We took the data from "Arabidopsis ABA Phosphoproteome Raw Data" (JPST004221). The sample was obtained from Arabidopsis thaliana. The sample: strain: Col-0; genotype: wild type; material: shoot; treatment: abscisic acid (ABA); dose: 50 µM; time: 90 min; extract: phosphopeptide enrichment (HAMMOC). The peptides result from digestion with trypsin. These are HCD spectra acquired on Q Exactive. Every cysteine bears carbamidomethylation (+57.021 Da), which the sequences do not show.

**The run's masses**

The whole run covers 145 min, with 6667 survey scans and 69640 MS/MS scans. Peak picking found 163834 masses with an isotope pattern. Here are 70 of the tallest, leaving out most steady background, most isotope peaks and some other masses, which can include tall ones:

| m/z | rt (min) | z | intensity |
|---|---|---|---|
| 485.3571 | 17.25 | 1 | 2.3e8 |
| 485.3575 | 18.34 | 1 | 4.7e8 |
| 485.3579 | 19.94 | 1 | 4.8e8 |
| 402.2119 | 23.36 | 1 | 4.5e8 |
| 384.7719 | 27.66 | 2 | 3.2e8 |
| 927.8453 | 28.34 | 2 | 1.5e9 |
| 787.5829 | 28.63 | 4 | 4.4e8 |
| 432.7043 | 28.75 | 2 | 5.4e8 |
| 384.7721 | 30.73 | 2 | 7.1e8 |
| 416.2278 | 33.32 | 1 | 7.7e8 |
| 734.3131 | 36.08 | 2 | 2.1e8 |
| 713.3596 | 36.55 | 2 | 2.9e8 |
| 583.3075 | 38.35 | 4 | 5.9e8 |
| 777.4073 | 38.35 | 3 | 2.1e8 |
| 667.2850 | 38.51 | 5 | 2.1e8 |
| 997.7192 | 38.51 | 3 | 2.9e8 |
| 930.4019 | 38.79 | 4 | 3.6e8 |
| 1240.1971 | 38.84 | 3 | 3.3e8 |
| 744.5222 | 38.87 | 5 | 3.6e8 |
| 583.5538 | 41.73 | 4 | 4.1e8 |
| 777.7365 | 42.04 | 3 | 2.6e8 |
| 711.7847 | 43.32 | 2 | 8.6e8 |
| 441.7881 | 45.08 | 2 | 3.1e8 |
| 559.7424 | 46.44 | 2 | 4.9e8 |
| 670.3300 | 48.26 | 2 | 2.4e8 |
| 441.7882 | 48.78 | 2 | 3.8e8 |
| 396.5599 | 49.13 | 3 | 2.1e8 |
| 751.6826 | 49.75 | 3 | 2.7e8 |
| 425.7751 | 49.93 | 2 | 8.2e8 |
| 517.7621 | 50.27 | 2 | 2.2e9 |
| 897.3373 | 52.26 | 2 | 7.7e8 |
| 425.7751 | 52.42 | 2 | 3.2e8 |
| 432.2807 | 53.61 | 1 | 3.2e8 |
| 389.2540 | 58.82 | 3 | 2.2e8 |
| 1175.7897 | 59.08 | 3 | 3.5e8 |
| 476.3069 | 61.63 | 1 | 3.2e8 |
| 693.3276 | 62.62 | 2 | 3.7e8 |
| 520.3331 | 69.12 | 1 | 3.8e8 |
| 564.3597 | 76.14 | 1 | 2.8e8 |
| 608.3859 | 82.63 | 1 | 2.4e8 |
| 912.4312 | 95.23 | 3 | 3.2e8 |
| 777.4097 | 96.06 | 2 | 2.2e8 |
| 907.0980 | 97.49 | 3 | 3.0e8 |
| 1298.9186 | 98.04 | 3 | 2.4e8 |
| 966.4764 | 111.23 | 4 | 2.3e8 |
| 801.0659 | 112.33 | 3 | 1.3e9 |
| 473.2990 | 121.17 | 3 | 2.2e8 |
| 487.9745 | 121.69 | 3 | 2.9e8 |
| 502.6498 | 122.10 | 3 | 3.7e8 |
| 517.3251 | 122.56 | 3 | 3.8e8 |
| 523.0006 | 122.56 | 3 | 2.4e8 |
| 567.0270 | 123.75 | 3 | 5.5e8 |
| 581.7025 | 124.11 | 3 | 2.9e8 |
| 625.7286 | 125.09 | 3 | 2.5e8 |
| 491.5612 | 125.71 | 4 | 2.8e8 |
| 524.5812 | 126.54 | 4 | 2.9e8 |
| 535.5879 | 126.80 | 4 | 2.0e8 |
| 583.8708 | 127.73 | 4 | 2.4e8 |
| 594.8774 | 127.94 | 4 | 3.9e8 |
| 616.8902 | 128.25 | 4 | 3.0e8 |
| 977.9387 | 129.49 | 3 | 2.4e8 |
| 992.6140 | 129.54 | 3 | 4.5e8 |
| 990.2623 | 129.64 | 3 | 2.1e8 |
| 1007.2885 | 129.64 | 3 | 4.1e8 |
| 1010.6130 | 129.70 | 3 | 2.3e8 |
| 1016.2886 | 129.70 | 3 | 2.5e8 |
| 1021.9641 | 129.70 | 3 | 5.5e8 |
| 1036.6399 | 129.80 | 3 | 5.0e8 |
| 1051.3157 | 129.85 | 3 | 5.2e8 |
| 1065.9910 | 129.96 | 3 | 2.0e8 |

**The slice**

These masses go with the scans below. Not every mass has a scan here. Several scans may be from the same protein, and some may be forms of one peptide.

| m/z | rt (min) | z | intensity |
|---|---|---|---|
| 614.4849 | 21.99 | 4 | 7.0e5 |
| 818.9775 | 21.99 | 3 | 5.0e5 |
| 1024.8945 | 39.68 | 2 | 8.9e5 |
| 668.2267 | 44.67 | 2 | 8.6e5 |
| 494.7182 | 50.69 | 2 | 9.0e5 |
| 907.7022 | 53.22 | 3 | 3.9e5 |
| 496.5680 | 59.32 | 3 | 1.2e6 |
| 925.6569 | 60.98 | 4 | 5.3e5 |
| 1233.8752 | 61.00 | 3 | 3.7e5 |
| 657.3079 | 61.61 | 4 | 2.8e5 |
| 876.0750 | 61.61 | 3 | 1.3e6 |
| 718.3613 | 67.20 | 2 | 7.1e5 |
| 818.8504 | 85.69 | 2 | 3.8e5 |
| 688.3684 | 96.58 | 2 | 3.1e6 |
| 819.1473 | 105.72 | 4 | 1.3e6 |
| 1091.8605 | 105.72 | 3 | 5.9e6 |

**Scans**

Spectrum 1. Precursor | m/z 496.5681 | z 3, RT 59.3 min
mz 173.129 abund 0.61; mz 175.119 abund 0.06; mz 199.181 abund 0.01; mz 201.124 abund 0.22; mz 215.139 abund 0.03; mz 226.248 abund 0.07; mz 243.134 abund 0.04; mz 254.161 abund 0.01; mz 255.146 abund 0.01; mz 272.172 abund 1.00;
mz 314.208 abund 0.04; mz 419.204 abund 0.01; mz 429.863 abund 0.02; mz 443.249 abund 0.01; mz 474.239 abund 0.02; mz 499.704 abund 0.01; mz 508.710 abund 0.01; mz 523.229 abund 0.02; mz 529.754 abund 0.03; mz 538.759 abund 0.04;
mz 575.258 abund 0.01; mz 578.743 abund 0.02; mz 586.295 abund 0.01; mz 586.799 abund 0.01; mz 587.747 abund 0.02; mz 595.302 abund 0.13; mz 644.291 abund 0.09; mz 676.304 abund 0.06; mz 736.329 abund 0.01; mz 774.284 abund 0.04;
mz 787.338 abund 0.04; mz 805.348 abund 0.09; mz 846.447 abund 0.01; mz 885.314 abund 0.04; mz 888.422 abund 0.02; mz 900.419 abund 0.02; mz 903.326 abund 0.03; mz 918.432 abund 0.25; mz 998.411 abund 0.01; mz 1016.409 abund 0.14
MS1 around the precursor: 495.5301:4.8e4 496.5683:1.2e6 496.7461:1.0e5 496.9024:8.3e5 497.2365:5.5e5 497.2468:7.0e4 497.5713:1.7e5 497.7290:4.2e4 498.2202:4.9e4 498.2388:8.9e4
Likeliest peptide: SLLET(+79.97)SSFRDPR
Confidence: weak
Could also be: SLLETS(+79.97)SFRDPR (very weak); SLLETSS(+79.97)FRDPR (very weak)
Annotation (top candidate): a2 173.129, y1 175.119, b2 201.124, LE-CO internal 215.139, LE internal 243.134, y2-H2O 254.161, y2-NH3 255.146, y2 272.172, b3 314.208, FRD internal 419.204, y10 3+ 429.863, b4 443.249, y8-H3PO4 2+ 474.239, y8 2+ 523.229, y9-H3PO4 2+ 538.759, y9-H2O 2+ 578.743, y9 2+ 587.747, y10-H3PO4 2+ 595.302, y10 2+ 644.291

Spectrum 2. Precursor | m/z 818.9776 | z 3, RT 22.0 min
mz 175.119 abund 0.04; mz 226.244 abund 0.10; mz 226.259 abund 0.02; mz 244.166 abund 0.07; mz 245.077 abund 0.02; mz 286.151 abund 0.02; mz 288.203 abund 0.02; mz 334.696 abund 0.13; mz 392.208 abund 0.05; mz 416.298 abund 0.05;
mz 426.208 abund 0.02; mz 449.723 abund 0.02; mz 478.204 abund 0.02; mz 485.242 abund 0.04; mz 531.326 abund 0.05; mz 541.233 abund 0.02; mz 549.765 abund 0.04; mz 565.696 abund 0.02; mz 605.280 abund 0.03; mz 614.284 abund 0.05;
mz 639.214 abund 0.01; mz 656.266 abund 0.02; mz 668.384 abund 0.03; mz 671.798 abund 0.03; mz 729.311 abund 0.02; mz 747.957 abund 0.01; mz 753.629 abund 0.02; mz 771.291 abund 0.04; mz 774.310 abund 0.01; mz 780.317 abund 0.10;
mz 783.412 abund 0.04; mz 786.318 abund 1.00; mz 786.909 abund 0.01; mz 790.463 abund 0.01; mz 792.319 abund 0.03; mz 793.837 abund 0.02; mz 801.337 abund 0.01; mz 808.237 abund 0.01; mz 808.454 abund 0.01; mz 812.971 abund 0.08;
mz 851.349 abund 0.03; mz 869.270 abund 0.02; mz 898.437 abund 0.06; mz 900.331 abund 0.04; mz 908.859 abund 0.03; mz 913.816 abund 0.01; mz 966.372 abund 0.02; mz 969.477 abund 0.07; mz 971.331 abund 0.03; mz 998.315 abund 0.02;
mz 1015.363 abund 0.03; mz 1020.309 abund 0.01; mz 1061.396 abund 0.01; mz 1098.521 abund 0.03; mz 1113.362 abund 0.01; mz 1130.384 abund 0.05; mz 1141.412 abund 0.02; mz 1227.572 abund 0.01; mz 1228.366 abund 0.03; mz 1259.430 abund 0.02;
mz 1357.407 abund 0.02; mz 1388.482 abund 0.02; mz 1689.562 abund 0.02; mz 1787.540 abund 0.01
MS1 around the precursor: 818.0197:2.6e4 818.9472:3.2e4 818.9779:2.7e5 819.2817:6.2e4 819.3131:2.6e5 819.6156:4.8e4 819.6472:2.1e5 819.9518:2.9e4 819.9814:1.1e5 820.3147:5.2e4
Likeliest peptide: REAS(+79.97)DDDEDDEEADDHDKLR
Confidence: very strong
Annotation: y1 175.119, DE internal 245.077, b2 286.151, y2 288.203, y5 2+ 334.696, y6 2+ 392.208, y3 416.298, b4-H3PO4 426.208, y7 2+ 449.723, y8 2+ 485.242, y4 531.326, b5-H3PO4 541.233, y9 2+ 549.765, b10-H3PO4 2+ 565.696, y10-H2O 2+ 605.280, y10 2+ 614.284, b5 639.214, b6-H3PO4 656.266, y5 668.384, y11 2+ 671.798, y12 2+ 729.311, b7-H3PO4 771.291, y6 783.412, precursor-H3PO4 3+ 786.318, y13 2+ 793.837, precursor-H2O 3+ 812.971, y14 2+ 851.349, b7 869.270, y7 898.437, b8-H3PO4 900.331, y15 2+ 908.859, b16-H3PO4 2+ 913.816, y16 2+ 966.372, y8 969.477, b17-H3PO4 2+ 971.331, b8 998.315, b9-H3PO4 1015.363, b17 2+ 1020.309, y9 1098.521, b10-H3PO4 1130.384, b10 1228.366, b11-H3PO4 1259.430, b11 1357.407, b12-H3PO4 1388.482, b15-H3PO4 1689.562, b15 1787.540

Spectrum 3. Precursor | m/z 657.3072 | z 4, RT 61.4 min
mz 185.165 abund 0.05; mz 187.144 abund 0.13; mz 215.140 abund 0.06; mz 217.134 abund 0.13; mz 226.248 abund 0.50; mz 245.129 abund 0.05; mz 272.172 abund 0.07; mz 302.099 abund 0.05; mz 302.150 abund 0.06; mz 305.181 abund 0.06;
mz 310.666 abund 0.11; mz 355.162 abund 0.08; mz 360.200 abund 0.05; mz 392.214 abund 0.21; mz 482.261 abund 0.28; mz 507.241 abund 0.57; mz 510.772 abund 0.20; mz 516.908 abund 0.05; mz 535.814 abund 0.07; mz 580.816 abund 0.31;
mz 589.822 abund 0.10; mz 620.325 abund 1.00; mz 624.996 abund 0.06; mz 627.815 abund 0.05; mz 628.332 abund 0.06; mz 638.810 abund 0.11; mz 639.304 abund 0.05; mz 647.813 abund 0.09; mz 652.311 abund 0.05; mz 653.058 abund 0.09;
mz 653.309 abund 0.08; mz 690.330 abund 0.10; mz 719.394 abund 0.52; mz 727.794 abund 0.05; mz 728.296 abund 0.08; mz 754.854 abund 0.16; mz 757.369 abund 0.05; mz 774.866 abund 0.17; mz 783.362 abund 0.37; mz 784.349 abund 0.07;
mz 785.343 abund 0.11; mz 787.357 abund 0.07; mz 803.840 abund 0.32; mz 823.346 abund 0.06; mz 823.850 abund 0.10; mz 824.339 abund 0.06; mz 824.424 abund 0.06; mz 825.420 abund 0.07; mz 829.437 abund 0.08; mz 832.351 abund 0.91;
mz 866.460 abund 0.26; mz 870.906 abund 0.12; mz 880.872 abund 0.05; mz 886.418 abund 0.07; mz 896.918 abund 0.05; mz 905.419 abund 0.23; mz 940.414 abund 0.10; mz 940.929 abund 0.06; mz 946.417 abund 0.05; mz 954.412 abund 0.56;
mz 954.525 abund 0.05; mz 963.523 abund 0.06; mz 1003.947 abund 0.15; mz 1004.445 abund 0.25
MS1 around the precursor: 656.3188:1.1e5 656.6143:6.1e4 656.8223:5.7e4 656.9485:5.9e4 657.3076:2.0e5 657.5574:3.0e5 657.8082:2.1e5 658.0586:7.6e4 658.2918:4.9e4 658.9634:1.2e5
Likeliest peptide: KQEIEEEPRNS(+79.97)GEGPFVLDSSAK
Confidence: very strong
Annotation: PF-CO internal 217.134, PF internal 245.129, y6-NH3 2+ 302.150, y3 305.181, y6 2+ 310.666, y7 2+ 360.200, y4 392.214, y9 2+ 482.261, y5 507.241, y10 2+ 510.772, y6 620.325, b5 628.332, b12-H3PO4 2+ 690.330, y7 719.394, b13-H3PO4 2+ 754.854, b6 757.369, b14-H3PO4 2+ 783.362, b13 2+ 803.840, b14-H2O 2+ 823.346, b14-H2O 2+ isotope 823.850, b14 2+ 832.351, y8 866.460, y16 2+ 870.906, b15 2+ 880.872, b7 886.418, b16-H3PO4 2+ 905.419, b16 2+ 954.412, y9 963.523, b17 2+ 1003.947, b17 2+ isotope 1004.445

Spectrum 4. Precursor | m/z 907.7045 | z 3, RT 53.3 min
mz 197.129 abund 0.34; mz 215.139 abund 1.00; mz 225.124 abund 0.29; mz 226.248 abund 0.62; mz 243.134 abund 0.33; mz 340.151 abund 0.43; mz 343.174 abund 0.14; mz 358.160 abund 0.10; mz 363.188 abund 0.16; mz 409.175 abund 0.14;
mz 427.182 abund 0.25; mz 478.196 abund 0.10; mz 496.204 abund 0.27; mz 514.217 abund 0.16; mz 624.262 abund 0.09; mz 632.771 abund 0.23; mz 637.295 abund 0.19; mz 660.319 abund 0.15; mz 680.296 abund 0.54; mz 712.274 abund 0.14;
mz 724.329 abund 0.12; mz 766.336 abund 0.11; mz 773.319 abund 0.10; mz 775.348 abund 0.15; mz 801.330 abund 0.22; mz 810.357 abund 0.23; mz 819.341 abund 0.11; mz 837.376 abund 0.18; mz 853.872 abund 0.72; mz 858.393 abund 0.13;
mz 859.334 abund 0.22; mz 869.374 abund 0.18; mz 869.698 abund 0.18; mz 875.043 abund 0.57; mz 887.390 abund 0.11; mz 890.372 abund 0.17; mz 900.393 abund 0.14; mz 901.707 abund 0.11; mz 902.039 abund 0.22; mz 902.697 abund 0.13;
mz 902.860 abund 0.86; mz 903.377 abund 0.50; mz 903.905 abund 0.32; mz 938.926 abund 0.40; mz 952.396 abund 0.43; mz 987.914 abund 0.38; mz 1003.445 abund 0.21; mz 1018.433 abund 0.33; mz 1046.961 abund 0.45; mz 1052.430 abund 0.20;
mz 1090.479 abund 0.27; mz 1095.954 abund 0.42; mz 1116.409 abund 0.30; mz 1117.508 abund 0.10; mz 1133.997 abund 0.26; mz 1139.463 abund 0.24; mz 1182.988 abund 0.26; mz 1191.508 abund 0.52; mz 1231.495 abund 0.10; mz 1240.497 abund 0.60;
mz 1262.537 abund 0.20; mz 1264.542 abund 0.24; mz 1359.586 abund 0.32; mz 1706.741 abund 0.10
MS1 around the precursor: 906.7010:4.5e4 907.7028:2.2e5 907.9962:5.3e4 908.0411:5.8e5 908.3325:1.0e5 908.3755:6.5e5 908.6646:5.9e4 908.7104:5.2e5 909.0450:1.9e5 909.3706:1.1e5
Likeliest peptide: unassigned

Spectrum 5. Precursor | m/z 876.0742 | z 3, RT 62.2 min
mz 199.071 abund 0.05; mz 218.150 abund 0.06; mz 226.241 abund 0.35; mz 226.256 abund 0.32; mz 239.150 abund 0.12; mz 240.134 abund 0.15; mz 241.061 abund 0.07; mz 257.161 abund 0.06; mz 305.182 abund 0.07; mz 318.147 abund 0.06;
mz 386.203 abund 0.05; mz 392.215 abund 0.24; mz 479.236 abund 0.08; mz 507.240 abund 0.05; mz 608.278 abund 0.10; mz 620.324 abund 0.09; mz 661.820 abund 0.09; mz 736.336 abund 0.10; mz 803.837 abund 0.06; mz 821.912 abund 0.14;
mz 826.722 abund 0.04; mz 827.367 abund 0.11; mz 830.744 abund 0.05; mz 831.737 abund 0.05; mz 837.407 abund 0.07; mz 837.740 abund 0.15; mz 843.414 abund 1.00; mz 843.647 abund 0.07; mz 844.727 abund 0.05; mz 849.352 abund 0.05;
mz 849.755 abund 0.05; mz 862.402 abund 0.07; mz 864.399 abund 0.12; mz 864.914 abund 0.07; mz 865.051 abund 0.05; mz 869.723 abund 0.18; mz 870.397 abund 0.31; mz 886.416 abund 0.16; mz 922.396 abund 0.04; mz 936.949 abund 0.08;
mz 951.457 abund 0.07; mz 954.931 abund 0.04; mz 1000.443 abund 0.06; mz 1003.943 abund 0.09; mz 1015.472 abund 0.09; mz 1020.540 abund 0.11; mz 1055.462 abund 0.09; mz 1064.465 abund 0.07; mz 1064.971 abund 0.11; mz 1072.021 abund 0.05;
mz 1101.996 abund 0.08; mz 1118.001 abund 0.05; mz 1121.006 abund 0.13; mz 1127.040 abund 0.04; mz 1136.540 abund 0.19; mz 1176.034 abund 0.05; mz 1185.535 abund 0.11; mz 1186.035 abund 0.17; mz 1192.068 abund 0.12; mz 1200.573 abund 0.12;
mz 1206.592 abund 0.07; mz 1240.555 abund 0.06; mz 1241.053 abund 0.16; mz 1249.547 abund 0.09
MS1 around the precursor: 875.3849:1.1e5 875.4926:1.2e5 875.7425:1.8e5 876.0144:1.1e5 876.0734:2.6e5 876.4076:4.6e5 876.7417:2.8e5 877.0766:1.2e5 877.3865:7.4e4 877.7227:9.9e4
Same neutral mass as scan 3, in a different charge state. Recurring here: that scan's b7, b13 2+, b17 2+, y3, y4, y5 and y6.
Likeliest peptide: KQEIEEEPRNS(+79.97)GEGPFVLDSSAK
Confidence: very strong
Annotation: y2 218.150, b2-H2O 239.150, b2-NH3 240.134, b2 257.161, y3 305.182, b3 386.203, y4 392.215, y5 507.240, y6 620.324, b11-H3PO4 2+ 661.820, b13 2+ 803.837, y16-H3PO4 2+ 821.912, precursor-H3PO4 3+ 843.414, precursor-NH3 3+ 870.397, b7 886.416, b17 2+ 1003.943, y19-H3PO4 2+ 1015.472, y10 1020.540, y19-H2O 2+ 1055.462, y19 2+ 1064.465, y19 2+ isotope 1064.971, y20-H3PO4 2+ 1072.021, b19 2+ 1118.001, y20 2+ 1121.006, y21-H3PO4 2+ 1136.540, y21 2+ 1185.535, y21 2+ isotope 1186.035, y22-H3PO4 2+ 1200.573, y12 1206.592, b22 2+ 1240.555, y22-NH3 2+ 1241.053, y22 2+ 1249.547

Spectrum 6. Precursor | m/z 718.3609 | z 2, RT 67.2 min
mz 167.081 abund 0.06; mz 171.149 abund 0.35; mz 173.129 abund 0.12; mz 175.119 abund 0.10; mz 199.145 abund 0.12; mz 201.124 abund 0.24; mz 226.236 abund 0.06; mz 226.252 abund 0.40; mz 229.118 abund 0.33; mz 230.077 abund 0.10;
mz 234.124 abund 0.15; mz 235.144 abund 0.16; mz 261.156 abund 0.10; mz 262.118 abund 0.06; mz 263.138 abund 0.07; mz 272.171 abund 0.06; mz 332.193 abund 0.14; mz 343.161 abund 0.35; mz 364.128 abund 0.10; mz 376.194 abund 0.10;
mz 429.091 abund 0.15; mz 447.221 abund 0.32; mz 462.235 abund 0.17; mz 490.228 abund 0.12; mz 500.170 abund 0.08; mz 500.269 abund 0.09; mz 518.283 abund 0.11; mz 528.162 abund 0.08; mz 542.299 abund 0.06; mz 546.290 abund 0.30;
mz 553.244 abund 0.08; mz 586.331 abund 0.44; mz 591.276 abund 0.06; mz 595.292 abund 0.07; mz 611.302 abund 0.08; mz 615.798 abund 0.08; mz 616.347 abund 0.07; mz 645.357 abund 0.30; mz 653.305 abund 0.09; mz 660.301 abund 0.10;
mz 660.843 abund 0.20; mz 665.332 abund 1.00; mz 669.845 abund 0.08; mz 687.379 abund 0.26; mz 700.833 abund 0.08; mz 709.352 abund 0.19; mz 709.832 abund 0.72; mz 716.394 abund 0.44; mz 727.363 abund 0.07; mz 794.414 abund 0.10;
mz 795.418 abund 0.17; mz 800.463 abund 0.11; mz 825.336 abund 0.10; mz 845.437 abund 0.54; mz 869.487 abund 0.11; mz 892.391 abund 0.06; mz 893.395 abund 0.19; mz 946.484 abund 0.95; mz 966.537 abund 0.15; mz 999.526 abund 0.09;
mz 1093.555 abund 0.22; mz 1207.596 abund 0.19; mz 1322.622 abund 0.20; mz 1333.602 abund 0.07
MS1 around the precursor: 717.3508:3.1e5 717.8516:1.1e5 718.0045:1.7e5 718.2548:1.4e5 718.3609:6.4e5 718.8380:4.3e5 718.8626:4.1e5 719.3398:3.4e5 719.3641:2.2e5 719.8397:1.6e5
Likeliest peptide: IDNFTEAVVDANK
Confidence: very strong
Annotation: VV-CO internal 171.149, VV internal 199.145, a2 201.124, b2 229.118, DN internal 230.077, NF-CO internal 234.124, y2 261.156, NF internal 262.118, y3 332.193, b3 343.161, y4 447.221, a4 462.235, b4 490.228, y5 546.290, b5 591.276, y11-H2O 2+ 595.292, y6 645.357, y12-NH3 2+ 653.305, precursor-H2O 2+ 709.352, y7 716.394, y8 845.437, y9 946.484, y10 1093.555, y11 1207.596, y12 1322.622

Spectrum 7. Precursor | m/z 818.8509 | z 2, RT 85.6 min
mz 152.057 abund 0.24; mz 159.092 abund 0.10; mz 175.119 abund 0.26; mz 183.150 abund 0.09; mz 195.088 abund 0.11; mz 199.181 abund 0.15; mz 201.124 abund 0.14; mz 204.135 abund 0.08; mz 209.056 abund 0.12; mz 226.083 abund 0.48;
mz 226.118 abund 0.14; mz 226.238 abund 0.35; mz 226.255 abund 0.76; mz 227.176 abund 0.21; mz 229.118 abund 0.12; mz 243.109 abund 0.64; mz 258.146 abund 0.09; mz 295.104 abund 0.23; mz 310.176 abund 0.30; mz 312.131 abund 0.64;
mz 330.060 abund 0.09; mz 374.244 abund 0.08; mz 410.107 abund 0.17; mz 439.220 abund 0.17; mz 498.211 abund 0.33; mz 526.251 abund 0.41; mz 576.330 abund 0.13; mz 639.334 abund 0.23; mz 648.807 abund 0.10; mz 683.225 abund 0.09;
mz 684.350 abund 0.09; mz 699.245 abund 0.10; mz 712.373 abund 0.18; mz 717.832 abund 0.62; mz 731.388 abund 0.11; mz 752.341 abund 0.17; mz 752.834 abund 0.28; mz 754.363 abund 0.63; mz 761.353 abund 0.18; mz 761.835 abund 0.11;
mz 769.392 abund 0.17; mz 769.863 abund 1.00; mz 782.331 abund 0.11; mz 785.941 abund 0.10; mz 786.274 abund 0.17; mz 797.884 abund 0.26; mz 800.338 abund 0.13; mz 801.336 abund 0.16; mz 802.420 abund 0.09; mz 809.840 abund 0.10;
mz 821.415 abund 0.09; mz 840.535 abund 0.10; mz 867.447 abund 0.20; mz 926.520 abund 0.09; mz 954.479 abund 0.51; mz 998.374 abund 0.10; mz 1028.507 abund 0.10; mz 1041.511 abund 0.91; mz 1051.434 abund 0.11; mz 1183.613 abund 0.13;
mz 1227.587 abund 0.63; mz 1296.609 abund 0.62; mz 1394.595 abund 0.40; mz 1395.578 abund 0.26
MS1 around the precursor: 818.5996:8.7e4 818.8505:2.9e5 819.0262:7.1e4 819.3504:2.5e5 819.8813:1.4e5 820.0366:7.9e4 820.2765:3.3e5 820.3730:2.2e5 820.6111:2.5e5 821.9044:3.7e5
Likeliest peptide: NQS(+79.97)WSSIDLSEYK
Confidence: very strong
Annotation: imm(W) 159.092, SI internal 201.124, b2-NH3 226.083, ID internal 229.118, b2 243.109, y2 310.176, b3-H3PO4 312.131, b3 410.107, y3 439.220, b4-H3PO4 498.211, y4 526.251, y5 639.334, y11-H3PO4 2+ 648.807, b5 683.225, y6 754.363, y12 2+ 761.835, precursor-H3PO4 2+ 769.863, precursor-H2O 2+ 809.840, y7 867.447, y8 954.479, y9 1041.511, y10 1227.587, y11-H3PO4 1296.609, y11 1394.595

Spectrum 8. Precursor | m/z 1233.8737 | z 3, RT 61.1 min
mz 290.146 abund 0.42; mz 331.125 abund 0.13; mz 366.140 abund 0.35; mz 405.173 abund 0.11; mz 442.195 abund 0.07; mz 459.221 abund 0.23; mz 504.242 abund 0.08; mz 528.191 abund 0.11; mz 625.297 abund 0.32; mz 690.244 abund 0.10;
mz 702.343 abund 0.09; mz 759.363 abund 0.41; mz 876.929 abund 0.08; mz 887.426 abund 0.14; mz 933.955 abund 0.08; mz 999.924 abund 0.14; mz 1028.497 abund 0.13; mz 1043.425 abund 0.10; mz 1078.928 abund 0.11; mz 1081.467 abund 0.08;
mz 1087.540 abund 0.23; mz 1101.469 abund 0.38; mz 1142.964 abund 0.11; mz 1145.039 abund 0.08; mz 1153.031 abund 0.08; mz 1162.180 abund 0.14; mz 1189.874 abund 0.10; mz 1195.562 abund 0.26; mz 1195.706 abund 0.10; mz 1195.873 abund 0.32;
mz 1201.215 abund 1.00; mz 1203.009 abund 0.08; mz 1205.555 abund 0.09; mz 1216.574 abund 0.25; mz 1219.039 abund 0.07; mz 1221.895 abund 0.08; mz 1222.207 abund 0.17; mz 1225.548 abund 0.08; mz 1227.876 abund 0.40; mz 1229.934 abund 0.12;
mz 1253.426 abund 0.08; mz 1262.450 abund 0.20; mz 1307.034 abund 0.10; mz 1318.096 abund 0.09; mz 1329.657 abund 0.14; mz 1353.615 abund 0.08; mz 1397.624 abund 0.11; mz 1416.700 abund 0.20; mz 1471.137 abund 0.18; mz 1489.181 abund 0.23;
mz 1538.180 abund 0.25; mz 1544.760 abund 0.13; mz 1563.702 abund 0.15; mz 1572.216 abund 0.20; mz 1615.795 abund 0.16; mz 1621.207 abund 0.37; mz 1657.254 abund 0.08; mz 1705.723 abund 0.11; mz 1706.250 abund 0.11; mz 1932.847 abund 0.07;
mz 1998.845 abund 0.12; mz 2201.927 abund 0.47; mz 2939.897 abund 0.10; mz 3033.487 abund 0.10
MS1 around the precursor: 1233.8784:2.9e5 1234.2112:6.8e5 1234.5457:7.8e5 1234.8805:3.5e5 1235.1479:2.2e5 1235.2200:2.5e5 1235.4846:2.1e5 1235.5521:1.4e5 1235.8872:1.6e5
Likeliest peptide: SENKPS(+79.97)PSSASNESYTSNHAQSIESLQGPTVDDR
Confidence: strong
Annotation: y2 290.146, b3 331.125, y3 405.173, b4-NH3 442.195, b4 459.221, y4 504.242, b6-H3PO4 625.297, y6 702.343, y7 759.363, y16 2+ 876.929, y8 887.426, y17 2+ 933.955, y10 1087.540, y21 2+ 1153.031, precursor-H3PO4 3+ 1201.215, y11 1216.574, precursor-H2O 3+ 1227.876, b24 2+ 1307.034, y24 2+ 1318.096, y12 1329.657, y25 2+ 1353.615, y13 1416.700, b27 2+ 1471.137, y28 2+ 1489.181, y14 1544.760, y30-H3PO4 2+ 1572.216, y15 1615.795, y30 2+ 1621.207, b32 2+ 1705.723

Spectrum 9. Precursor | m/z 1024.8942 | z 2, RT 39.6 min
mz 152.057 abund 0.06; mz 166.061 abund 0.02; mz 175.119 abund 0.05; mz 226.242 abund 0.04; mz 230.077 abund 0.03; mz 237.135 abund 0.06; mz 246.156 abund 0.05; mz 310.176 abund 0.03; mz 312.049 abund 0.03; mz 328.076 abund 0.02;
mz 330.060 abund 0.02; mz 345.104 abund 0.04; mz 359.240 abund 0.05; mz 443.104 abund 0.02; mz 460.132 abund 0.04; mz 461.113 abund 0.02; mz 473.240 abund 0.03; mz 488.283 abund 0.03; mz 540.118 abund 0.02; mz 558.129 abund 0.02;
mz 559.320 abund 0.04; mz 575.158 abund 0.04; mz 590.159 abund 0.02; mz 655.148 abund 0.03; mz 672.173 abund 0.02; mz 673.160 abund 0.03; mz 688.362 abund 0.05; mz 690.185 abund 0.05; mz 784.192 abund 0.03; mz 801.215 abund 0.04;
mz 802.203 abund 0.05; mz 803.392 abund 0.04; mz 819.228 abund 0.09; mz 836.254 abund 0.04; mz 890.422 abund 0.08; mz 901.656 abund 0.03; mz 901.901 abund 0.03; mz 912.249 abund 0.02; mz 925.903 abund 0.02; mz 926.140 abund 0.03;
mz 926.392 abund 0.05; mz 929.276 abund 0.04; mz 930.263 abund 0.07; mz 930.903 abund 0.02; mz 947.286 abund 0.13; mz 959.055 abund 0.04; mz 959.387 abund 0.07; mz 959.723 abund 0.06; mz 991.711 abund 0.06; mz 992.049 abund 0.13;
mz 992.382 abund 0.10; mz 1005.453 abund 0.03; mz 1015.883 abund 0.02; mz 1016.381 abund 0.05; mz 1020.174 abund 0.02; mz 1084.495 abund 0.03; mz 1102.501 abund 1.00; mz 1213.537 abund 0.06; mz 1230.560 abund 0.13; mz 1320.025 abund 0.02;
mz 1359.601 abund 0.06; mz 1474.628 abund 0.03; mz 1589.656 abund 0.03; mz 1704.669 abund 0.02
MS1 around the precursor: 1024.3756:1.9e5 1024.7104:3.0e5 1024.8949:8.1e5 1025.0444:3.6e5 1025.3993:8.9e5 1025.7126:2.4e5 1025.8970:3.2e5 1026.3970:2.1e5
Likeliest peptide: DNDDDDEQPDSDEAELAR
Confidence: very strong
Annotation: y1 175.119, b2 230.077, y2 246.156, b3-NH3 328.076, b3 345.104, y3 359.240, b4-NH3 443.104, b4 460.132, DDDD internal 461.113, y4 488.283, b5-NH3 558.129, y5 559.320, b5 575.158, b6-H2O 672.173, b6-NH3 673.160, y6 688.362, b6 690.185, b7-H2O 801.215, b7-NH3 802.203, y7 803.392, b7 819.228, y8 890.422, b8-H2O 929.276, b8-NH3 930.263, b8 947.286, y9 1005.453, precursor-H2O 2+ 1015.883, precursor-NH3 2+ 1016.381, y10-H2O 1084.495, y10 1102.501, y11-NH3 1213.537, y11 1230.560, y12 1359.601, y13 1474.628, y14 1589.656, y15 1704.669

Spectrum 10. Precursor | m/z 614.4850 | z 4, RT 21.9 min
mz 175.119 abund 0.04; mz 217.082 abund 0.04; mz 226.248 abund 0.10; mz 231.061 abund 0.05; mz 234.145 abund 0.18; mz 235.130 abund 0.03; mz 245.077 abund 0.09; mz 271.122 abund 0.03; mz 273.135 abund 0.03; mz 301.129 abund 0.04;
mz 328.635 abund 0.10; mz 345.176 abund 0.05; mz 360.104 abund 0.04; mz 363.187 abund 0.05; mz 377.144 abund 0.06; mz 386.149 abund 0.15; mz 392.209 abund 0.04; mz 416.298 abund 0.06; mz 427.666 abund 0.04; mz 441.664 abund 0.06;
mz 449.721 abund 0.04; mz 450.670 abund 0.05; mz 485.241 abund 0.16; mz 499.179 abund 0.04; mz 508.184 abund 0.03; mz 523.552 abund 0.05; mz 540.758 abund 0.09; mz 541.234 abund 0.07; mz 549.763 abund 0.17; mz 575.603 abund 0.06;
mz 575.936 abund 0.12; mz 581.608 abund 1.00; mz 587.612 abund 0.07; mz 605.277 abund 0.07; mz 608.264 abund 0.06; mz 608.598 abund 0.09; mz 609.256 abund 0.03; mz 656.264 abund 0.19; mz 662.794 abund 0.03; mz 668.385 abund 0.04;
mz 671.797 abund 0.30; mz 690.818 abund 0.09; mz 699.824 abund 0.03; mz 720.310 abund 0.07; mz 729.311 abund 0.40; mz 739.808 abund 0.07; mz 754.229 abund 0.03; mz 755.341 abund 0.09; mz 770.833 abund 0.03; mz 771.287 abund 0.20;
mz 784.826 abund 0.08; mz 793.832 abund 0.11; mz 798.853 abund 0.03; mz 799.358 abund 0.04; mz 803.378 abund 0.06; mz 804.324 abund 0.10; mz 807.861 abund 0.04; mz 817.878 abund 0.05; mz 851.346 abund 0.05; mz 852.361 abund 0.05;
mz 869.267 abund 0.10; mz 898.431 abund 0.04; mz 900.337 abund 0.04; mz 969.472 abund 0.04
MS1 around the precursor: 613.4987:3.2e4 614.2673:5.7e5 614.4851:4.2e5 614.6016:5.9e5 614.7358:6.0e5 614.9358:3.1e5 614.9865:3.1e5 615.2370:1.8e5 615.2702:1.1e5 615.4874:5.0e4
Same neutral mass as scan 2, at another charge and at about the same time. Recurring here: that scan's y7 2+, y8, y8 2+, y9 2+, y11 2+, y12 2+, y13 2+ and y14 2+.
Likeliest peptide: REAS(+79.97)DDDEDDEEADDHDKLR
Confidence: very strong
Annotation: y1 175.119, DE-CO internal 217.082, DD internal 231.061, DE internal 245.077, b5-H3PO4 2+ 271.122, b6-H3PO4 2+ 328.635, DDE internal 360.104, b7-H3PO4 2+ 386.149, y6 2+ 392.209, y3 416.298, y7 2+ 449.721, b8-H3PO4 2+ 450.670, y8 2+ 485.241, b9-H3PO4 2+ 508.184, y9-H2O 2+ 540.758, b5-H3PO4 541.234, y9 2+ 549.763, y10-H2O 2+ 605.277, b6-H3PO4 656.264, y11-H2O 2+ 662.794, y5 668.385, y11 2+ 671.797, y12-H2O 2+ 720.310, y12 2+ 729.311, b7-H3PO4 771.287, y13-H2O 2+ 784.826, y13 2+ 793.832, y14 2+ 851.346, b7 869.267, y7 898.431, b8-H3PO4 900.337, y8 969.472

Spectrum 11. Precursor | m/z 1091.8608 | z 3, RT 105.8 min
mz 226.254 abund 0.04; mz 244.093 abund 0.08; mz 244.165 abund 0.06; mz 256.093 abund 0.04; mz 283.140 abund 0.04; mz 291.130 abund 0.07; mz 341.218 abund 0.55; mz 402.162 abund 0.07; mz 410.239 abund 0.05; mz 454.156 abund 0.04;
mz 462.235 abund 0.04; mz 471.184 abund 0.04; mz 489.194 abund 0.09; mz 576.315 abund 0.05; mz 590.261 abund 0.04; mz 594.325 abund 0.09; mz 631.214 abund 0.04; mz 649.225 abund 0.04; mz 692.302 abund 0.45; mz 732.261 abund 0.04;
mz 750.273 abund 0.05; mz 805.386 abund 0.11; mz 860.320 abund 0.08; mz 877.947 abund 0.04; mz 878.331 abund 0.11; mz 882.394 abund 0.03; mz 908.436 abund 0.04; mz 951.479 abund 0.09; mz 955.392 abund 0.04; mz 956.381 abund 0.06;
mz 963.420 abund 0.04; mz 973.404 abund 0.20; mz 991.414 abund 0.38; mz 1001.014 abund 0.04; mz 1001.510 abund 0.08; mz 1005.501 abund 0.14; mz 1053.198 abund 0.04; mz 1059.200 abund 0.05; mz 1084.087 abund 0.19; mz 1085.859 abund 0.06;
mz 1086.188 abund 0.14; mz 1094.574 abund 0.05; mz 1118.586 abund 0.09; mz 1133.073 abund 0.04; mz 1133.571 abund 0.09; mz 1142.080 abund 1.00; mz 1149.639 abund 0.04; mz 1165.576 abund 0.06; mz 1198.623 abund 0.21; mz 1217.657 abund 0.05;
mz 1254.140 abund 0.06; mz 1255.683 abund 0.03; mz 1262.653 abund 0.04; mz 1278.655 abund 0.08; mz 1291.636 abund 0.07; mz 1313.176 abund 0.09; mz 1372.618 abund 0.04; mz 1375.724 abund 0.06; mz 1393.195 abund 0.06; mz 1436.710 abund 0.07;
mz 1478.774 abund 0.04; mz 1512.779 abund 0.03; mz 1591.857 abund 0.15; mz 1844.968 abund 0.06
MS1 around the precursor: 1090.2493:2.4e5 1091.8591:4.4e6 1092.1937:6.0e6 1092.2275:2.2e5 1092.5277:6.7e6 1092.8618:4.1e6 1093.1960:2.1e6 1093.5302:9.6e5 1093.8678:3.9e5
Likeliest peptide: GTDQSCTQLPGQVFNQHSAVISLLPSS(+79.97)PPK
Confidence: strong
Annotation: DQ internal 244.093, y2 244.165, b3-H2O 256.093, PGQ internal 283.140, y3 341.218, b4 402.162, y4-H3PO4 410.239, b5-H2O 471.184, b5 489.194, y6-H3PO4 594.325, b6-H2O 631.214, b6 649.225, y6 692.302, b7-H2O 732.261, b7 750.273, y7 805.386, b8-H2O 860.320, y16 2+ 877.947, b8 878.331, y17 2+ 951.479, a9 963.420, b9-H2O 973.404, b9 991.414, y18 2+ 1001.014, y18 2+ isotope 1001.510, y9 1005.501, precursor-H3PO4 3+ 1059.200, precursor-H2O 3+ 1085.859, precursor-NH3 3+ 1086.188, y10 1118.586, y21-H2O 2+ 1133.073, y21-NH3 2+ 1133.571, y21 2+ 1142.080, y22-H3PO4 2+ 1149.639, y22 2+ 1198.623, y11 1217.657, y23-NH3 2+ 1254.140, y23 2+ 1262.653, b24 2+ 1291.636, y24 2+ 1313.176, b13 1372.618, y13 1375.724, y25 2+ 1393.195, y26 2+ 1436.710, y14 1512.779

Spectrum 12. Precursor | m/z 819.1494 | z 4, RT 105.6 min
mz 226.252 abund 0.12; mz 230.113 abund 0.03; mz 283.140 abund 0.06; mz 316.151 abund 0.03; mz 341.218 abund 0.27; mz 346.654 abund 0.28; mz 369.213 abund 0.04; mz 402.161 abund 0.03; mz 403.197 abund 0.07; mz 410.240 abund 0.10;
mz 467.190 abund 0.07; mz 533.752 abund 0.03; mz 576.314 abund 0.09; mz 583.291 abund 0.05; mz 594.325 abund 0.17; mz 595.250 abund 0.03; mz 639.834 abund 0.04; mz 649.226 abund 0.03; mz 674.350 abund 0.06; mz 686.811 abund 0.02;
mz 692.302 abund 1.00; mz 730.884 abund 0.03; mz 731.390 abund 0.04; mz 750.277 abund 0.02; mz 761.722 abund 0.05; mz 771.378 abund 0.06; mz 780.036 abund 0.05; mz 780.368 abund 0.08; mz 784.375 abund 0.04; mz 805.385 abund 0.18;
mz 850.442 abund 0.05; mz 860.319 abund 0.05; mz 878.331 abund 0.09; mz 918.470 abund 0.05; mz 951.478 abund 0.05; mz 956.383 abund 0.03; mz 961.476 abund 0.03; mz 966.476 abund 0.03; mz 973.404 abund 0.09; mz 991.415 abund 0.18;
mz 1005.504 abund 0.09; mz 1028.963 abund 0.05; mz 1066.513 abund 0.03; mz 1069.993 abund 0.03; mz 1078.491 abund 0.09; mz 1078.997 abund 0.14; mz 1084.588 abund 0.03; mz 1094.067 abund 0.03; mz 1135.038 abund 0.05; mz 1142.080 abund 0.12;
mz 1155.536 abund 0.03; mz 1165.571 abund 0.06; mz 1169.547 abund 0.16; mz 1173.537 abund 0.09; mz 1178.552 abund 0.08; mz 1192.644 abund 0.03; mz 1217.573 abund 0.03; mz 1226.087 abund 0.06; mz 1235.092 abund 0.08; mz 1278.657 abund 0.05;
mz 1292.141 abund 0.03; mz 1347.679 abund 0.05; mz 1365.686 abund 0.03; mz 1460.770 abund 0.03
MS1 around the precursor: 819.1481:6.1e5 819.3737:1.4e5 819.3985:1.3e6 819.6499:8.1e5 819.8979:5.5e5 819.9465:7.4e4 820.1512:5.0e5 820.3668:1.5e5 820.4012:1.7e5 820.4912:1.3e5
Same neutral mass as scan 11, at another charge and at about the same time. Recurring here: that scan's b8, b9, y3, y6, y7, y9, y17 2+ and y21 2+.
Likeliest peptide: GTDQSCTQLPGQVFNQHSAVISLLPSS(+79.97)PPK
Confidence: strong
Annotation: TQ internal 230.113, PGQ internal 283.140, y3 341.218, y6 2+ 346.654, b4 402.161, y7 2+ 403.197, y4-H3PO4 410.240, y6-H3PO4 594.325, y5 595.250, b6 649.226, y6 692.302, b7 750.277, y21 3+ 761.722, y7 805.385, b8-H2O 860.319, b8 878.331, y8 918.470, y17 2+ 951.478, b9-H2O 973.404, b9 991.415, y9 1005.504, b19 2+ 1028.963, b20 2+ 1078.491, b20 2+ isotope 1078.997, b21 2+ 1135.038, y21 2+ 1142.080, b22-H2O 2+ 1169.547, b22 2+ 1178.552, b23-H2O 2+ 1226.087, b23 2+ 1235.092

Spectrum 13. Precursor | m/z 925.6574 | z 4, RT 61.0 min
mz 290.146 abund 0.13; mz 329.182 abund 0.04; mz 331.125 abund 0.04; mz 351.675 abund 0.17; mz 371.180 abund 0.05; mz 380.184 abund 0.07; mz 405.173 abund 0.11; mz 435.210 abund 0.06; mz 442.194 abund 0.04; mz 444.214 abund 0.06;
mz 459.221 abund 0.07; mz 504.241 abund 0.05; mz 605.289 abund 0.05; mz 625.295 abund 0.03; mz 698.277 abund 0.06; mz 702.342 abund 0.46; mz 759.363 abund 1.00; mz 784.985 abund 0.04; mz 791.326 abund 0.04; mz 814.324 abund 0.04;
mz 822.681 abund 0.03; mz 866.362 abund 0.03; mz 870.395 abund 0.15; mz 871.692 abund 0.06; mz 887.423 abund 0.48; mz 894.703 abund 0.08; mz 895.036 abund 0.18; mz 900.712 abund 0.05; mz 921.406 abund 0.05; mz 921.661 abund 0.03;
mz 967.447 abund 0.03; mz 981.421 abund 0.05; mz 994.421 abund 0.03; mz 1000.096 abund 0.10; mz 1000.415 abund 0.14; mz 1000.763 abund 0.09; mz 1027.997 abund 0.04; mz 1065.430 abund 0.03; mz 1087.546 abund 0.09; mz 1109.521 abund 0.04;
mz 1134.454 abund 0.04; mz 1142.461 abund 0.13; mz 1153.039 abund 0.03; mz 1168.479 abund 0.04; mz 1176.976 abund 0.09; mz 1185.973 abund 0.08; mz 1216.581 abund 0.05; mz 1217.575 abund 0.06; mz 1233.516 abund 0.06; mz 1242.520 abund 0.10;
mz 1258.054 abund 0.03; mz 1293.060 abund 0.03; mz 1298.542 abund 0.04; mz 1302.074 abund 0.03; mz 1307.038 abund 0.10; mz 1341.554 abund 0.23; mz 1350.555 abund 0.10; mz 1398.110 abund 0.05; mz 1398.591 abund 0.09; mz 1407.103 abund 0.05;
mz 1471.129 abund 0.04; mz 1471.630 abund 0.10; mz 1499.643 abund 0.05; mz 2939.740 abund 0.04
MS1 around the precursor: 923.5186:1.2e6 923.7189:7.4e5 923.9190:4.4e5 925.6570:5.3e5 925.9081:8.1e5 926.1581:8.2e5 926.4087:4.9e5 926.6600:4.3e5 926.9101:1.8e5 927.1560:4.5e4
The same neutral mass as scan 8, at another charge and at about the same time. Recurring here: that scan's y3, y4, y6, y7, y8, y10, y11 and y21 2+.
Likeliest peptide: SENKPS(+79.97)PSSASNESYTSNHAQSIESLQGPTVDDR
Confidence: moderate
Could also be: SENKPSPS(+79.97)SASNESYTSNHAQSIESLQGPTVDDR (very weak); SENKPSPSS(+79.97)ASNESYTSNHAQSIESLQGPTVDDR (very weak)
Annotation (top candidate): y2 290.146, QSI internal 329.182, b3 331.125, y6 2+ 351.675, y7-H2O 2+ 371.180, y7 2+ 380.184, y3 405.173, y8-H2O 2+ 435.210, b4-NH3 442.194, y8 2+ 444.214, b4 459.221, y4 504.241, y5 605.289, b6-H3PO4 625.295, b13 2+ 698.277, y6 702.342, y7 759.363, b15-H2O 2+ 814.324, y8-NH3 870.395, b24 3+ 871.692, y8 887.423, b25 3+ 900.712, precursor-NH3 4+ 921.406, precursor-NH3 4+ isotope 921.661, b10-H3PO4 967.447, b28 3+ 1000.096, y19 2+ 1027.997, b10 1065.430, y10 1087.546, y20 2+ 1109.521, b11-H2O 1134.454, b21 2+ 1142.461, y21 2+ 1153.039, b22-H2O 2+ 1176.976, b22 2+ 1185.973, y11 1216.581, y22 2+ 1217.575, b23-H2O 2+ 1233.516, b23 2+ 1242.520, b24-H3PO4 2+ 1258.054, b24-NH3 2+ 1298.542, b24 2+ 1307.038, b25-H2O 2+ 1341.554, b25 2+ 1350.555, b26-H2O 2+ 1398.110, b26-NH3 2+ 1398.591, b26 2+ 1407.103, b27 2+ 1471.129, b27 2+ isotope 1471.630, b28 2+ 1499.643

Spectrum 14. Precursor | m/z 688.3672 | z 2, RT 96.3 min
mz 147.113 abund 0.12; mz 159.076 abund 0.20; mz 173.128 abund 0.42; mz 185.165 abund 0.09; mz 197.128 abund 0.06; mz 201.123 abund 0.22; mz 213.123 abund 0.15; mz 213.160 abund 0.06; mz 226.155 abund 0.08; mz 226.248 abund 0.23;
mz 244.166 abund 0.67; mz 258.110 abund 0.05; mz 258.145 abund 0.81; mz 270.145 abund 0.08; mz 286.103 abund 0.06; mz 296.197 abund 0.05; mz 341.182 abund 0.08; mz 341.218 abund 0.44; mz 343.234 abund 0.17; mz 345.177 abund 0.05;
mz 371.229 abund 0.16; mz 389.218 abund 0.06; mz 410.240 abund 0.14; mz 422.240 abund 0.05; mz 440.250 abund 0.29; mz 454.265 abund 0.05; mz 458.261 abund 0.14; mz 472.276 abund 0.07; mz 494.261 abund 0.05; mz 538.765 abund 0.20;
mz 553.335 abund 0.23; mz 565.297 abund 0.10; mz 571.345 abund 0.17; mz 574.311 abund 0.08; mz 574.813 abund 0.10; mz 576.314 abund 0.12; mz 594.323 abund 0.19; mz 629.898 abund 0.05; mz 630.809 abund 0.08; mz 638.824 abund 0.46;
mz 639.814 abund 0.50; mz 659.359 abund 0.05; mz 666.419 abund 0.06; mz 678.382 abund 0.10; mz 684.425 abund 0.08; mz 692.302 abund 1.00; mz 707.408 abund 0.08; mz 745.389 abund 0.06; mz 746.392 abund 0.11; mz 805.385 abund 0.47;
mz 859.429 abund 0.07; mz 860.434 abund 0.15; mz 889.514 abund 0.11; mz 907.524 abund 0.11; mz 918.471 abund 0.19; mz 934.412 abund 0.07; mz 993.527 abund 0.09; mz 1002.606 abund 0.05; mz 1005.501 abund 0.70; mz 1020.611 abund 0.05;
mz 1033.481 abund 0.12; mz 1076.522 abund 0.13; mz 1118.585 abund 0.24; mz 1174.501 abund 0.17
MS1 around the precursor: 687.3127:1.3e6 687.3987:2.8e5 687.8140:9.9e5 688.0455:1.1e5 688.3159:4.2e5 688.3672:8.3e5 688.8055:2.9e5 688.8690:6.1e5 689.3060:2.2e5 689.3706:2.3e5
Compared with scan 11, the neutral mass is about 1897.84 Da lighter. Recurring here: scan 11's y2, y3, y6, y7, y9 and y10.
Likeliest peptide: SAVISLLPSS(+79.97)PPK
Confidence: strong
Annotation: y1 147.113, b2 159.076, IS-CO internal 173.128, VI-CO internal 185.165, IS internal 201.123, VI internal 213.160, y2-H2O 226.155, y2 244.166, b3 258.145, y3 341.218, a4 343.234, b4 371.229, y4-H3PO4 410.240, b5-H2O 440.250, y9-H3PO4 2+ 454.265, b5 458.261, b6-H2O 553.335, b6 571.345, y6-H3PO4 594.323, b7-H2O 666.419, b7 684.425, y6 692.302, y7-H3PO4 707.408, y7 805.385, y9-H3PO4 907.524, y8 918.471, y9 1005.501, y10-H3PO4 1020.611, y10 1118.585

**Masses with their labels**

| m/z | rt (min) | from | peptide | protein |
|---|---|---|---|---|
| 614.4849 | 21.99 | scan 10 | REAS(+79.97)DDDEDDEEADDHDKLR | MLN51 |
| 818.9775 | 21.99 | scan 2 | REAS(+79.97)DDDEDDEEADDHDKLR | MLN51 |
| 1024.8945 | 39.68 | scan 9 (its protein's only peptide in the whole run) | DNDDDDEQPDSDEAELAR | ARP5 (rests on one peptide) |
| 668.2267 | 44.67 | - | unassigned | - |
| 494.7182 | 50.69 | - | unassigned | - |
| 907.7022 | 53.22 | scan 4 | unassigned | - |
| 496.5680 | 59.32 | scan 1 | SLLET(+79.97)SSFRDPR (site uncertain) | SOK5 |
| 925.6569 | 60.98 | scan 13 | SENKPS(+79.97)PSSASNESYTSNHAQSIESLQGPTVDDR (site uncertain) | LNK1 |
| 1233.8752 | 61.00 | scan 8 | SENKPS(+79.97)PSSASNESYTSNHAQSIESLQGPTVDDR | LNK1 |
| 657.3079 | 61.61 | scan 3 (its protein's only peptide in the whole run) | KQEIEEEPRNS(+79.97)GEGPFVLDSSAK | BAG1 (rests on one peptide) |
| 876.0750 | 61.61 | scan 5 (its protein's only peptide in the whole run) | KQEIEEEPRNS(+79.97)GEGPFVLDSSAK | BAG1 (rests on one peptide) |
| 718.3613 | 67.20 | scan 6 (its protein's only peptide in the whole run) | IDNFTEAVVDANK | SGT1B (rests on one peptide) |
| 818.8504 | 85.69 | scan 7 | NQS(+79.97)WSSIDLSEYK | SOK5 |
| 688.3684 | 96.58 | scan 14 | SAVISLLPSS(+79.97)PPK | MLN51 |
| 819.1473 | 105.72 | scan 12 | GTDQSCTQLPGQVFNQHSAVISLLPSS(+79.97)PPK | MLN51 |
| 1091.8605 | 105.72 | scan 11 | GTDQSCTQLPGQVFNQHSAVISLLPSS(+79.97)PPK | MLN51 |

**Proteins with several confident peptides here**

- Scans 1 and 7: 2 peptides of Protein SOSEKI 5 (SOK5, Q9FJF5). These scans cover residues 145-156 and 177-189 of its 423 residues.
- Scans 2, 10, 11, 12 and 14: 3 peptides of Protein MLN51 homolog (MLN51, Q93ZJ9). These scans cover residues 27-46 and 390-419 of its 605 residues.